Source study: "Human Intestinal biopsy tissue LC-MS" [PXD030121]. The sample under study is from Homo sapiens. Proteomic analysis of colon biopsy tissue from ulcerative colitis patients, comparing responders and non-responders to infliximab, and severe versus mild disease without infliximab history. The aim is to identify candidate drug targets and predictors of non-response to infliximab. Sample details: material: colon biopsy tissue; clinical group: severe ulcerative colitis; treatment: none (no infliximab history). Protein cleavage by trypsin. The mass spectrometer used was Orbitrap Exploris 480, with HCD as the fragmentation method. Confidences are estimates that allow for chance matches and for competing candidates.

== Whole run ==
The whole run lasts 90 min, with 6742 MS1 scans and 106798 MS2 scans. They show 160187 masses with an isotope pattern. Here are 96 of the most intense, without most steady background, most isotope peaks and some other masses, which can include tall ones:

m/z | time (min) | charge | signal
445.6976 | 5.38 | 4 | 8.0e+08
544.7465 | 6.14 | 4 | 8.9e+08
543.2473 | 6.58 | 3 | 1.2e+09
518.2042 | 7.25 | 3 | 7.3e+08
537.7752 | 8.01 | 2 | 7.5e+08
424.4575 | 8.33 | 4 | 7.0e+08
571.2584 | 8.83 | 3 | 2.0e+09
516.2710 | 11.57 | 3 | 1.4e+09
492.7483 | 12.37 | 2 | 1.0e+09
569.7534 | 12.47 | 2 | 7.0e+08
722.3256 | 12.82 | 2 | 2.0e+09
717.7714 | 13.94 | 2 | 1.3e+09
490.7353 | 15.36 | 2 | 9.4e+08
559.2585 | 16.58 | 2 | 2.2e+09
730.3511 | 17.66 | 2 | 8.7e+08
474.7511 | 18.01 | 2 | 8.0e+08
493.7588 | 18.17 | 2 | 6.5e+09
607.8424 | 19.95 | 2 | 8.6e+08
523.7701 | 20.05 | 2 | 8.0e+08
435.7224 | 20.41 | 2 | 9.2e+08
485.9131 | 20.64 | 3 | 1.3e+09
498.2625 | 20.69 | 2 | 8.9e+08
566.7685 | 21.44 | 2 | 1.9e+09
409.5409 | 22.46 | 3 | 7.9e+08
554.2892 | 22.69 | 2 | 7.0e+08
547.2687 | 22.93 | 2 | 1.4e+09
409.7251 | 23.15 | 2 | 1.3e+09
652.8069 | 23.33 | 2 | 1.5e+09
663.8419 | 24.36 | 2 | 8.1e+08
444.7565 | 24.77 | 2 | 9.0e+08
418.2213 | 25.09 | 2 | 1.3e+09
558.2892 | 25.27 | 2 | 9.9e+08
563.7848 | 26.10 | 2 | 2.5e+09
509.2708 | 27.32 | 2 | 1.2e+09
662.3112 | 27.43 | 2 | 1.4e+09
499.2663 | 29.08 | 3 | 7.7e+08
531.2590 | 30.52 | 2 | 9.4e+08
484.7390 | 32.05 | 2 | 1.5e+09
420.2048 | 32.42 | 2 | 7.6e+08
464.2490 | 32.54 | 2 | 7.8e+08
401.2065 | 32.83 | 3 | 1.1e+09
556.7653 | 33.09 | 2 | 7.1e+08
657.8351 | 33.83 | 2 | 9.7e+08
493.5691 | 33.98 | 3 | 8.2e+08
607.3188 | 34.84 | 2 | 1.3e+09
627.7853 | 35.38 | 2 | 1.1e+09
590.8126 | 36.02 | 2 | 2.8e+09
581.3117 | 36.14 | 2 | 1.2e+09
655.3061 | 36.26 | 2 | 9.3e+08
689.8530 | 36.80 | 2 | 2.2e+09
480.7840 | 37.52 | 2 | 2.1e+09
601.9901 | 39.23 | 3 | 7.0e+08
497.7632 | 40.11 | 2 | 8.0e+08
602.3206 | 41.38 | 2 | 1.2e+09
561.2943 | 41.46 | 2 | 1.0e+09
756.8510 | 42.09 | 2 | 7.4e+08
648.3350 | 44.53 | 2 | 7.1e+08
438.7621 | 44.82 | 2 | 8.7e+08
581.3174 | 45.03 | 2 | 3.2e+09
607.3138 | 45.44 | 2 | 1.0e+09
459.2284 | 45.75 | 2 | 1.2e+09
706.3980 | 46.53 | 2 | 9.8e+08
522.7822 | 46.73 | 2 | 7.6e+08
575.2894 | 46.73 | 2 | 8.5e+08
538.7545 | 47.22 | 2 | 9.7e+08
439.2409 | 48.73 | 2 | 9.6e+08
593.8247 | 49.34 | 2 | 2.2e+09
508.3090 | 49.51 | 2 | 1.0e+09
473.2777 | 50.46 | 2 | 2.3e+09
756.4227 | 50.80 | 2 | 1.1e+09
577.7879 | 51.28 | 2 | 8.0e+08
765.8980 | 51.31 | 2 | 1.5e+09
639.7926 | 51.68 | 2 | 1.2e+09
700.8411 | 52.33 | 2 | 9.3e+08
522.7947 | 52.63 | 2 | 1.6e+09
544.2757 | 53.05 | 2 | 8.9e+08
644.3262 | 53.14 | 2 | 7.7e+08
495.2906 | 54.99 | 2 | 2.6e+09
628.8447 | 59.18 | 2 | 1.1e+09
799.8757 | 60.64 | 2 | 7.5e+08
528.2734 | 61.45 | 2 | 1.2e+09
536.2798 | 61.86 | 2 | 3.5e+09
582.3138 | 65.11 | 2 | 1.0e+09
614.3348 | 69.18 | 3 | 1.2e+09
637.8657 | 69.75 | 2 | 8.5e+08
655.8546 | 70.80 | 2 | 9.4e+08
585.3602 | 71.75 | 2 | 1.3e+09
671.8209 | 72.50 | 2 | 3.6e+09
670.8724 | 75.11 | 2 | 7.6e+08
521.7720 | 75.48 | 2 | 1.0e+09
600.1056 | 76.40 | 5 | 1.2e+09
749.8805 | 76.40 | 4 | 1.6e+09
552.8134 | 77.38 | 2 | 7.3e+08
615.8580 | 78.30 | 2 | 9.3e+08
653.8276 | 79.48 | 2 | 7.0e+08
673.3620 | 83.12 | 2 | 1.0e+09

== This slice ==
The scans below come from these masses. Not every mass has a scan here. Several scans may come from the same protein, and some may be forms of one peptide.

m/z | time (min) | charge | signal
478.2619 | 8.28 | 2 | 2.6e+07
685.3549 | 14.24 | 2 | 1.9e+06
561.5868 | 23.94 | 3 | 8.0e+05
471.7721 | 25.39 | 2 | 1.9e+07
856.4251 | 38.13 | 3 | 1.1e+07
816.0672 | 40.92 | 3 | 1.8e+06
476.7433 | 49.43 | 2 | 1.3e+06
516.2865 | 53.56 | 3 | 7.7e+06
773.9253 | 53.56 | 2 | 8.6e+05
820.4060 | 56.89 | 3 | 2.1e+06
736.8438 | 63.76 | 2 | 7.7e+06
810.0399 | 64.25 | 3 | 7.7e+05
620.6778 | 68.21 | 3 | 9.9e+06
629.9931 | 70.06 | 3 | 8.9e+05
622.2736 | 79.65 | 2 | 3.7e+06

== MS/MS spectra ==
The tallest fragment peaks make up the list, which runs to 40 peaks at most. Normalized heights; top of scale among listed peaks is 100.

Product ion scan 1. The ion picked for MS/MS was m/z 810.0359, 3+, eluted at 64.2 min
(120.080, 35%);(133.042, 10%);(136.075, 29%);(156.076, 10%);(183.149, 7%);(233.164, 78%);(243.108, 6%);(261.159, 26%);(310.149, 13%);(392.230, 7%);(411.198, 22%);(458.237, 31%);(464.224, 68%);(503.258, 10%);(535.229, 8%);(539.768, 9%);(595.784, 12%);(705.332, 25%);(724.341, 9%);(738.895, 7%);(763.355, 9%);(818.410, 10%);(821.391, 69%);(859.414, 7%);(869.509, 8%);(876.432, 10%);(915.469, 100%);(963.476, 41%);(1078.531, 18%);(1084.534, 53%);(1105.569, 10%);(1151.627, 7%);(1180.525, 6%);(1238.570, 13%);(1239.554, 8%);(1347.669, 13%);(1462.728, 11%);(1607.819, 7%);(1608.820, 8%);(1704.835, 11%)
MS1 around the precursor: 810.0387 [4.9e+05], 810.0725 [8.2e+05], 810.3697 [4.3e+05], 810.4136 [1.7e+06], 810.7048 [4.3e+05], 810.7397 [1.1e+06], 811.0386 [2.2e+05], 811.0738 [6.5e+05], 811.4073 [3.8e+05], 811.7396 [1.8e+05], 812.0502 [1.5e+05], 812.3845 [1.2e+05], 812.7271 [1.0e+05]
Fragment matches: imm(F) at 120.080, imm(C(cam)) at 133.042, imm(Y) at 136.075, a2 at 233.164, b2 at 261.159, y8++ at 458.237, y4 at 535.229, y9++ at 539.768, b10++ at 595.784, y6 at 705.332, b6 at 763.355, y7 at 818.410, b7-NH3 at 859.414, b7 at 876.432, y8 at 915.469, y9 at 1078.531, y10 at 1238.570
Rank 1: IFK[Carbamyl]GC[Carbamidomethyl]NIENAC[Carbamidomethyl]YPLGIC[Carbamidomethyl]AER
Posterior probability: 0.35
Next best: anything else 0.65
From: Cytidine deaminase (CDA, P32320), if the peptide is right

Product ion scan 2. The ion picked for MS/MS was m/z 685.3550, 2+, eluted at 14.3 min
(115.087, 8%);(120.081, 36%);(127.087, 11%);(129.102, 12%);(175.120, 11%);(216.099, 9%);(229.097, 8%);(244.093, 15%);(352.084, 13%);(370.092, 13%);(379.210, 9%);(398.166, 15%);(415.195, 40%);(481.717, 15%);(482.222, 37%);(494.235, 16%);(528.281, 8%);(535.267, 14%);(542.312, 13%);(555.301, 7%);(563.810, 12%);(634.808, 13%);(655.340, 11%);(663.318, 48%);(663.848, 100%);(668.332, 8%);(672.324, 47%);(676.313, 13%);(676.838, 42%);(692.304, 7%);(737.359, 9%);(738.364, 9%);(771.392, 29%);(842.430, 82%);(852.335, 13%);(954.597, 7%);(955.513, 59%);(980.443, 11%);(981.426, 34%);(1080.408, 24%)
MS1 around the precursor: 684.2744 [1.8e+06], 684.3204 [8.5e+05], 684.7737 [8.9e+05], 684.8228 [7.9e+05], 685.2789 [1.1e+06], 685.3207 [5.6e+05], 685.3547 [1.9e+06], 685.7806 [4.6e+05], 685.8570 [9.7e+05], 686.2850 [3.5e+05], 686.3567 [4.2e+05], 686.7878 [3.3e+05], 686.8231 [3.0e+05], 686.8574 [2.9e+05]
Fragment matches: y1 at 175.120, a2 at 216.099, b2 at 244.093, b3-NH3 at 398.166, b3 at 415.195, b4 at 528.281, y4 at 535.267, y9-NH3++ at 555.301, y9++ at 563.810, y5 at 672.324, precursor-NH3++ at 676.838, y6 at 771.392, y7 at 842.430, y8 at 955.513
Rank 1: NEK[Carbamyl]IAVHC[Carbamidomethyl]TVR
Posterior probability: 0.90
From: Large ribosomal subunit protein uL5 (RPL11, P62913)

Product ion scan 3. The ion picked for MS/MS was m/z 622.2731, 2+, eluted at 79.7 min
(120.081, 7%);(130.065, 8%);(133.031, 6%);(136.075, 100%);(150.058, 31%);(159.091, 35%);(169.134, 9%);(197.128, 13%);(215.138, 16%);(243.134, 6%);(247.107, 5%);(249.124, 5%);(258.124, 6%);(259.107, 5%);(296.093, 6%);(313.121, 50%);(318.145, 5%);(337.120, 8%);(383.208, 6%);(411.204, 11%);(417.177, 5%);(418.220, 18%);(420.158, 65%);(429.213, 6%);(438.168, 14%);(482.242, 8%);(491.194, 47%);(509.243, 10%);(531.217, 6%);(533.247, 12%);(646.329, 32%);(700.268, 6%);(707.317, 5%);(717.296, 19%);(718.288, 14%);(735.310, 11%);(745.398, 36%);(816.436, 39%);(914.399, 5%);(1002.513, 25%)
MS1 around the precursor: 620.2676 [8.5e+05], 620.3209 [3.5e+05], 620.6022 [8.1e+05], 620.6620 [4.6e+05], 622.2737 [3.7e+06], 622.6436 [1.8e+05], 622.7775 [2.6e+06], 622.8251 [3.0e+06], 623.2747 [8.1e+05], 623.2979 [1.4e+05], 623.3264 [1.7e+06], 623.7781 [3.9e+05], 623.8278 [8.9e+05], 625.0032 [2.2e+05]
Fragment matches: imm(F) at 120.081, imm(Y) at 136.075, y1 at 150.058, imm(W) at 159.091, int(PV-CO) at 169.134, int(PV) at 197.128, a2 at 249.124, b2-H2O at 259.107, y2 at 313.121, int(WPV) at 383.208, b4-H2O at 417.177, y4 at 509.243, b5-H2O at 531.217, a6 at 707.317, b6-H2O at 717.296, b6-NH3 at 718.288, b6 at 735.310, b8-NH3 at 914.399
Rank 1: EFGTNWPVYM
Posterior probability: 0.80
Next best: anything else 0.20
From: Cytidine deaminase (CDA, P32320), if the peptide is right

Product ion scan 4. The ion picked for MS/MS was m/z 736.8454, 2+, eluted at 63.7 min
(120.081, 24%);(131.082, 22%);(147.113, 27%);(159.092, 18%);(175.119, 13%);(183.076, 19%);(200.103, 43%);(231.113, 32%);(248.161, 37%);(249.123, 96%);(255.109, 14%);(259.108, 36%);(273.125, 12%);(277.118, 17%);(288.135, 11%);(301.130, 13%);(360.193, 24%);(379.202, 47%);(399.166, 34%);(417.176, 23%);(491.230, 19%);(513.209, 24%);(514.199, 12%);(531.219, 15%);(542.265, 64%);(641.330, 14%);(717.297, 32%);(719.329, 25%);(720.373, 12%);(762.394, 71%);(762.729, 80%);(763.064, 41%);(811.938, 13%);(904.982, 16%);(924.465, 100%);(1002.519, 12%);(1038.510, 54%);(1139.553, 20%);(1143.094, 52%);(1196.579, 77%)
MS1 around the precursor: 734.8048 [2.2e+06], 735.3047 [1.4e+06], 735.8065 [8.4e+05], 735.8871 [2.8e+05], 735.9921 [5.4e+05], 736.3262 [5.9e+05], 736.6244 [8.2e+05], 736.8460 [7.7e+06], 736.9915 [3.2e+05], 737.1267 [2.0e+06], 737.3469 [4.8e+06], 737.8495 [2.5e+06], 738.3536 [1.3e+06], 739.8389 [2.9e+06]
Fragment matches: imm(F) at 120.081, y1 at 147.113, imm(W) at 159.092, y2 at 248.161, a2 at 249.123, b2-H2O at 259.108, b2 at 277.118, int(NW) at 301.130, int(PVY) at 360.193, y3 at 379.202, b4-H2O at 417.176, int(PVYM) at 491.230, b5-H2O at 531.219, y4 at 542.265, y5 at 641.330, b6-H2O at 717.297, y6-H2O at 720.373, y7 at 924.465, y8 at 1038.510, y9 at 1139.553, y10 at 1196.579
Rank 1: EFGTNWPVYMTK
Posterior probability: 0.99
From: Cytidine deaminase (CDA, P32320)

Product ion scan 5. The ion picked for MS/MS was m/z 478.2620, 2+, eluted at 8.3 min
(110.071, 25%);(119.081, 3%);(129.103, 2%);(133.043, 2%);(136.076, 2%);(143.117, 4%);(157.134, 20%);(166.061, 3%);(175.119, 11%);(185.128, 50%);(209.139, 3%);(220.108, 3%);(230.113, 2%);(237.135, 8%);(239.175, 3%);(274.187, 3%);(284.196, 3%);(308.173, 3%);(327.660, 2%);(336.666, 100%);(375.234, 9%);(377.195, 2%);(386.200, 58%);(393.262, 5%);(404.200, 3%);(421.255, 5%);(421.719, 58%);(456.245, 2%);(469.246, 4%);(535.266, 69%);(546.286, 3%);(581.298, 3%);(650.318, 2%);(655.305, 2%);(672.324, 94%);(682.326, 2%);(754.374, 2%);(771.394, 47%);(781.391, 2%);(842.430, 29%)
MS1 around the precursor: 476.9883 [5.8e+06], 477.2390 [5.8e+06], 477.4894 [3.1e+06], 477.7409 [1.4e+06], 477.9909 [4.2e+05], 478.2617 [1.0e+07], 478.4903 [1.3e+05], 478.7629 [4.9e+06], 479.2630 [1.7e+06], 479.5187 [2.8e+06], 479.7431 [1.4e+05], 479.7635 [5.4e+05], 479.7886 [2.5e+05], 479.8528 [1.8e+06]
Compared with scan 2, the neutral mass is about 414.19 Da lighter. The peaks in common include that scan's y1, y4, y5, y6 and y7.
Fragment matches: imm(H) at 110.071, imm(C(cam)) at 133.043, a2 at 157.134, y1 at 175.119, b2 at 185.128, int(VH-CO) at 209.139, int(VH) at 237.135, y2 at 274.187, b3 at 284.196, int(AVH) at 308.173, y5-H2O++ at 327.660, y5++ at 336.666, y3 at 375.234, y6-H2O++ at 377.195, y6++ at 386.200, a4 at 393.262, b4 at 421.255, y7++ at 421.719, y4 at 535.266, y5 at 672.324, y6 at 771.394, y7 at 842.430
Rank 1: IAVHC[Carbamidomethyl]TVR
Posterior probability: 0.99
From: Large ribosomal subunit protein uL5 (RPL11, P62913)

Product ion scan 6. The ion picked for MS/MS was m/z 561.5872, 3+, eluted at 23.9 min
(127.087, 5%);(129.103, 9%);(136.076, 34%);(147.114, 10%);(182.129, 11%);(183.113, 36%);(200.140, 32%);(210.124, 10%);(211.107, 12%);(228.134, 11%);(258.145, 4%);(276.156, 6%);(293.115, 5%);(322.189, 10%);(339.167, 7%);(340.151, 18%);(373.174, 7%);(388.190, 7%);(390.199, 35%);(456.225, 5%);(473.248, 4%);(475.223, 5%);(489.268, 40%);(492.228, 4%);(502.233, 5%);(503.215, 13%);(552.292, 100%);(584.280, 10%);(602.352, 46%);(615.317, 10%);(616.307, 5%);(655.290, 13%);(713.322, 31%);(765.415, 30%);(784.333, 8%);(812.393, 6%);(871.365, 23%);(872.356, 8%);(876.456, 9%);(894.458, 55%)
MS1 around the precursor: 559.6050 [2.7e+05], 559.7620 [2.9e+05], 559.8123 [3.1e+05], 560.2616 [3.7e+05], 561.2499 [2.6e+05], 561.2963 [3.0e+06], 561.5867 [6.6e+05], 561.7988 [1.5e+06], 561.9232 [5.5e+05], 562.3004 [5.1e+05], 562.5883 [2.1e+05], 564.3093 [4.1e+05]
Fragment matches: y2 at 322.189, b4 at 456.225, b5 at 584.280, y5 at 655.290, b6 at 713.322, y6 at 784.333, b7 at 812.393, y7 at 871.365
Rank 1: RPSDQEVSESMDFR
Posterior probability: 0.99
From: Proto-oncogene c-Rel (REL, Q04864)
Further peaks fit a co-eluting peptide: QVEYLVNEK (2+, m/z 561.30): y1 at 147.114, b2 at 228.134, y2 at 276.156, y3 at 390.199, y4 at 489.268, y5 at 602.352, y6 at 765.415, y7 at 894.458

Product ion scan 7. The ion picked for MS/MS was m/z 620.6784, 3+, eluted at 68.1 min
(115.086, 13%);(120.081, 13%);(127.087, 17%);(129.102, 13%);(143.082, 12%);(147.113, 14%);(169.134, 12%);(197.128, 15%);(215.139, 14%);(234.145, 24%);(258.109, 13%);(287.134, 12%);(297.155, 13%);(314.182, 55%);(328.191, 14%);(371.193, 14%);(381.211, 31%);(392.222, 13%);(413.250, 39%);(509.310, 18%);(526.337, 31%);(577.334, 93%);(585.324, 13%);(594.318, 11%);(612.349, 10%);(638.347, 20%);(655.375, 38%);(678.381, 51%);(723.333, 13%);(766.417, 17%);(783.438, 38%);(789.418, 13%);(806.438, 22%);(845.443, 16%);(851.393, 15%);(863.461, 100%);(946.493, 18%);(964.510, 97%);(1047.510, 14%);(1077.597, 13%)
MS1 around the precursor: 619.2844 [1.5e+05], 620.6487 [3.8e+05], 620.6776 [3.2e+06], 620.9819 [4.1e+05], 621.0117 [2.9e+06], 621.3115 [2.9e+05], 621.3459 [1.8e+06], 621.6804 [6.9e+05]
Fragment matches: imm(F) at 120.081, y1-H2O at 129.102, y1 at 147.113, int(PV-CO) at 169.134, int(PV) at 197.128, int(LT) at 215.139, y2 at 234.145, int(EQ) at 258.109, int(TGQ) at 287.134, b3-NH3 at 297.155, b3 at 314.182, b6++ at 328.191, int(LEQ) at 371.193, y3 at 381.211, b7++ at 392.222, b4 at 413.250, b5-NH3 at 509.310, b5 at 526.337, y5 at 577.334, b6-NH3 at 638.347, b6 at 655.375, y6 at 678.381, b7 at 783.438, y7-NH3 at 789.418, y7 at 806.438, y8-H2O at 845.443, y8 at 863.461, y9-H2O at 946.493, y9 at 964.510, y10 at 1077.597
Rank 1: [Carbamyl]-AAKVLEQLTGQTPVFSK
Posterior probability: 0.65
Next best: AAK[Carbamyl]VLEQLTGQTPVFSK 0.25
These differ only in where the modification sits.
From: Large ribosomal subunit protein uL5 (RPL11, P62913)

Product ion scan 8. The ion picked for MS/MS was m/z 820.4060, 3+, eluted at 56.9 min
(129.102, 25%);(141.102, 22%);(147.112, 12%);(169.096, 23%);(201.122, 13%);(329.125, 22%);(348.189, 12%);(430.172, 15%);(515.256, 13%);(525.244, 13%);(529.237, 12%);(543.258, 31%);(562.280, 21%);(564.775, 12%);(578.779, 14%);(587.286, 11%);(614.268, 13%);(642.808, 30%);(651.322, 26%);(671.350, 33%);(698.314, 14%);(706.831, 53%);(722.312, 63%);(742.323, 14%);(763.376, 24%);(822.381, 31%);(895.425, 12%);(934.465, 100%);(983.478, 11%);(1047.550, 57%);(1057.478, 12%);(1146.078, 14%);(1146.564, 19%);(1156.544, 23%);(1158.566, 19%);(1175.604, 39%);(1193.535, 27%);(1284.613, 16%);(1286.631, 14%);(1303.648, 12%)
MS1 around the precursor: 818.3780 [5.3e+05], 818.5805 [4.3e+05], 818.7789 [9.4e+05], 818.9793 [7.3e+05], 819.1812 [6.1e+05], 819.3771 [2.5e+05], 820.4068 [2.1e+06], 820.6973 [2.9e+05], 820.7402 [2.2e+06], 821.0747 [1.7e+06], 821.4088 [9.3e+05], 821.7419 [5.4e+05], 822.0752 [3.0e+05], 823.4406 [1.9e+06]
Fragment matches: y1-H2O at 129.102, a2 at 141.102, y1 at 147.112, b2 at 169.096, y2-NH3 at 201.122, b3 at 329.125, b4 at 430.172, b5-H2O at 525.244, b9++ at 529.237, b5 at 543.258, y5 at 562.280, b10++ at 578.779, b11++ at 642.808, b6 at 671.350, b12-NH3++ at 698.314, b12++ at 706.831, y6 at 722.312, b13++ at 763.376, y8 at 934.465, y9 at 1047.550, b9 at 1057.478, b10 at 1156.544, y10-NH3 at 1158.566, y10 at 1175.604, b11 at 1284.613, y11-NH3 at 1286.631, y11 at 1303.648
Rank 1: PAC[Carbamidomethyl]TLKPEC[Carbamidomethyl]VQQLLVC[Carbamidomethyl]SQEAK
Posterior probability: 0.99
From: Cytidine deaminase (CDA, P32320)

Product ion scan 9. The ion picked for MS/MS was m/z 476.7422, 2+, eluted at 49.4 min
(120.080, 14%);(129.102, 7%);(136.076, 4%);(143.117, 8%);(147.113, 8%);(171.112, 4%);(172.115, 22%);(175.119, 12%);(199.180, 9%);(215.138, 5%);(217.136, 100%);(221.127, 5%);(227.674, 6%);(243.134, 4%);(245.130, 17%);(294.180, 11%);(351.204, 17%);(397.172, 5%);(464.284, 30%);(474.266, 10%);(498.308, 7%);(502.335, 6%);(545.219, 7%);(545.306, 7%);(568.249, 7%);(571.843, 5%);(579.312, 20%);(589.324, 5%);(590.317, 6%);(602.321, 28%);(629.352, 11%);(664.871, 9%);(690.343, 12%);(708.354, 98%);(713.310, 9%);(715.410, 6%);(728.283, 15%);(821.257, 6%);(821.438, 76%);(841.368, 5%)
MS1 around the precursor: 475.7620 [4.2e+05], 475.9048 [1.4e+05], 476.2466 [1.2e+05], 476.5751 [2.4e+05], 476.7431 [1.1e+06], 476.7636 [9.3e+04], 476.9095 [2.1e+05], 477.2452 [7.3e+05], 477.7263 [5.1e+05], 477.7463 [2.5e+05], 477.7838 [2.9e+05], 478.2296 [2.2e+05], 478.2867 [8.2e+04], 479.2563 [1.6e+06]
Fragment matches: imm(F) at 120.080, y1-H2O at 129.102, int(LG-CO) at 143.117, y1 at 147.113, int(LG) at 171.112, int(LE-CO) at 215.138, a2 at 217.136, int(LE) at 243.134, b2 at 245.130, y2 at 294.180, y3 at 351.204, y4 at 464.284, y5 at 579.312, y6-H2O at 690.343, y6 at 708.354, y7 at 821.438
Rank 1: MLEDLGFK
Posterior probability: 0.99
From: RanBP-type and C3HC4-type zinc finger-containing protein 1 (RBCK1, Q9BYM8)

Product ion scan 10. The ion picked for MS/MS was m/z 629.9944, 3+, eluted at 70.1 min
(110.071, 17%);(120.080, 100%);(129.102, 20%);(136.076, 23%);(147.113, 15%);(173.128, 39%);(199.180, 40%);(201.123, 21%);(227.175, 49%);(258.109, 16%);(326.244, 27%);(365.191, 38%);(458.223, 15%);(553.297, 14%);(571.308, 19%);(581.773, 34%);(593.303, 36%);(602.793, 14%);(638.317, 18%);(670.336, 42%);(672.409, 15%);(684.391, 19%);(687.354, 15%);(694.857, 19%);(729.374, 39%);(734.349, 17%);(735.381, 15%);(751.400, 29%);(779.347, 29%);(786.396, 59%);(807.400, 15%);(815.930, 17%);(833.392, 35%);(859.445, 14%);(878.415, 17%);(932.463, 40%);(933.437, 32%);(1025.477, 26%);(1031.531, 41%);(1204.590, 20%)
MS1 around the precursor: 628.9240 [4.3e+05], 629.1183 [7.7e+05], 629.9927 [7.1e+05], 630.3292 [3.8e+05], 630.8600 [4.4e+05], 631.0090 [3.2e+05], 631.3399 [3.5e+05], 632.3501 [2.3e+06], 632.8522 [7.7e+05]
Fragment matches: imm(F) at 120.080, y1-H2O at 129.102, y1 at 147.113, a2 at 173.128, b2 at 201.123, y6++ at 365.191, b4 at 458.223, b5-H2O at 553.297, b5 at 571.308, y11++ at 602.793, b6 at 684.391, y6 at 729.374, y7 at 786.396, y11 at 1204.590
Rank 1: TVQELLPSSFGPEDLQK
Posterior probability: 0.90
From: Cytidine deaminase (CDA, P32320)

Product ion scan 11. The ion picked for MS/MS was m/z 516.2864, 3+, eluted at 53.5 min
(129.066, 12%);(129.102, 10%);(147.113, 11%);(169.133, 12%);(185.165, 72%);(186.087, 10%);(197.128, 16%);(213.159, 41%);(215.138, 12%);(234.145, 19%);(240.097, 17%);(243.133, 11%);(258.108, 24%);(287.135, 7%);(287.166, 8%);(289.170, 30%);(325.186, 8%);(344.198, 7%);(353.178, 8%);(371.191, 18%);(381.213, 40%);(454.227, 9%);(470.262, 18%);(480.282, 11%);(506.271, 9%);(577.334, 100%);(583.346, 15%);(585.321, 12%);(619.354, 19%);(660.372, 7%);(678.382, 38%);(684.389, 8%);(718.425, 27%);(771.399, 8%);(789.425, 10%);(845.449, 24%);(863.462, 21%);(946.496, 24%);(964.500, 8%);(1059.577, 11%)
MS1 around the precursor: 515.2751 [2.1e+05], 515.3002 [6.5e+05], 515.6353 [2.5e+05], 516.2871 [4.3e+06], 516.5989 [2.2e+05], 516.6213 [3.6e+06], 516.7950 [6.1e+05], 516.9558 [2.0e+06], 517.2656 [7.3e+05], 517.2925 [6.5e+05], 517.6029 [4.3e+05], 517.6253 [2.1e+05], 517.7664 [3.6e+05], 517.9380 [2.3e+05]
Fragment matches: y1-H2O at 129.102, y1 at 147.113, int(PV-CO) at 169.133, a2 at 185.165, int(GQ) at 186.087, int(PV) at 197.128, b2 at 213.159, int(LT) at 215.138, y2 at 234.145, int(EQ-H2O) at 240.097, int(LE) at 243.133, int(EQ) at 258.108, int(TGQ) at 287.135, y5++ at 289.170, int(PVF) at 344.198, int(LEQ) at 371.191, y3 at 381.213, b4 at 470.262, y4 at 480.282, y5 at 577.334, b5 at 583.346, y6-H2O at 660.372, y6 at 678.382, b6 at 684.389, y8-H2O at 845.449, y8 at 863.462, y9-H2O at 946.496, y9 at 964.500, y10-H2O at 1059.577
Rank 1: VLEQLTGQTPVFSK
Posterior probability: 0.99
From: Large ribosomal subunit protein uL5 (RPL11, P62913)

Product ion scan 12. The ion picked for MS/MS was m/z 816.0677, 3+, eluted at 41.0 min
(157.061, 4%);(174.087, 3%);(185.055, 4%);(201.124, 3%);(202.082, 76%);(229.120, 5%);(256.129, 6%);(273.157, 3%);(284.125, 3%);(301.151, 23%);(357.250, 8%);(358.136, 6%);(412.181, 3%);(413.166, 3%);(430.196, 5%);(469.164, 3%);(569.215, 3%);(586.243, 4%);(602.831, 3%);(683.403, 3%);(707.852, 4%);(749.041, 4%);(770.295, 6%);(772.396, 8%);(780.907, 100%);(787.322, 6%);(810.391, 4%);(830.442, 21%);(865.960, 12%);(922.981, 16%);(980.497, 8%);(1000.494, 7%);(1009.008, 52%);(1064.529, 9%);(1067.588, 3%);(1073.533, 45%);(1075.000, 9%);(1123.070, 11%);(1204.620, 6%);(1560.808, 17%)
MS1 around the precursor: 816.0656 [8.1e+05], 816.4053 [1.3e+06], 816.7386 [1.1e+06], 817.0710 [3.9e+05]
Fragment matches: a2 at 174.087, b2-NH3 at 185.055, int(VE-CO) at 201.124, b2 at 202.082, int(VE) at 229.120, a3 at 273.157, b3-NH3 at 284.125, b3 at 301.151, y3 at 357.250, int(GDNA) at 358.136, b4-H2O at 412.181, b4-NH3 at 413.166, b4 at 430.196, y10++ at 602.831, y6 at 683.403, y20+++ at 749.041, b8-NH3 at 770.295, y13-NH3++ at 772.396, y13++ at 780.907, b8 at 787.322, precursor-NH3+++ at 810.391, y14++ at 830.442, y15++ at 865.960, y16++ at 922.981, y17++ at 980.497, y18-NH3++ at 1000.494, y18++ at 1009.008, y19-H2O++ at 1064.529, y9 at 1067.588, y19++ at 1073.533, y20++ at 1123.070, y13 at 1560.808
Rank 1: SNVEGDNAVPMQHNNRPTQPLK
Posterior probability: 0.99
From: Carbonic anhydrase 1 (CA1, P00915)

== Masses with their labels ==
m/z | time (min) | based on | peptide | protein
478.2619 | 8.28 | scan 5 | IAVHC[Carbamidomethyl]TVR | RPL11
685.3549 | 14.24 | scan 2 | NEK[Carbamyl]IAVHC[Carbamidomethyl]TVR | RPL11
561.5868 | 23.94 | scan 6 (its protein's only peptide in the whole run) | RPSDQEVSESMDFR | REL (rests on one peptide)
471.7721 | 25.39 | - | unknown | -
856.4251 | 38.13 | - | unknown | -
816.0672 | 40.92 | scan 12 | SNVEGDNAVPMQHNNRPTQPLK | CA1
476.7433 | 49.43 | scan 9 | MLEDLGFK | RBCK1
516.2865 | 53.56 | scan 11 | VLEQLTGQTPVFSK | RPL11
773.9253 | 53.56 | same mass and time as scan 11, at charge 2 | VLEQLTGQTPVFSK | RPL11
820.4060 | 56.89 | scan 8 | PAC[Carbamidomethyl]TLKPEC[Carbamidomethyl]VQQLLVC[Carbamidomethyl]SQEAK | CDA
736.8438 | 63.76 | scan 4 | EFGTNWPVYMTK | CDA
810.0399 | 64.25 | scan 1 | IFK[Carbamyl]GC[Carbamidomethyl]NIENAC[Carbamidomethyl]YPLGIC[Carbamidomethyl]AER (only a guess) | CDA, if the peptide is right
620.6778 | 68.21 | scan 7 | [Carbamyl]-AAKVLEQLTGQTPVFSK (site uncertain) | RPL11
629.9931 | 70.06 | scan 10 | TVQELLPSSFGPEDLQK | CDA
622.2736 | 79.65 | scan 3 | EFGTNWPVYM (uncertain) | CDA, if the peptide is right

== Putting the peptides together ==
- Scans 2, 5, 7 and 11: 4 peptides of Large ribosomal subunit protein uL5 (RPL11, P62913). These scans cover residues 36-52 and 65-75 of its 178 residues.
- Scans 4, 8 and 10: 3 peptides of Cytidine deaminase (CDA, P32320). These scans cover residues 6-26, 108-119 and 128-144 of its 146 residues. Scans 1 and 3 may belong here too.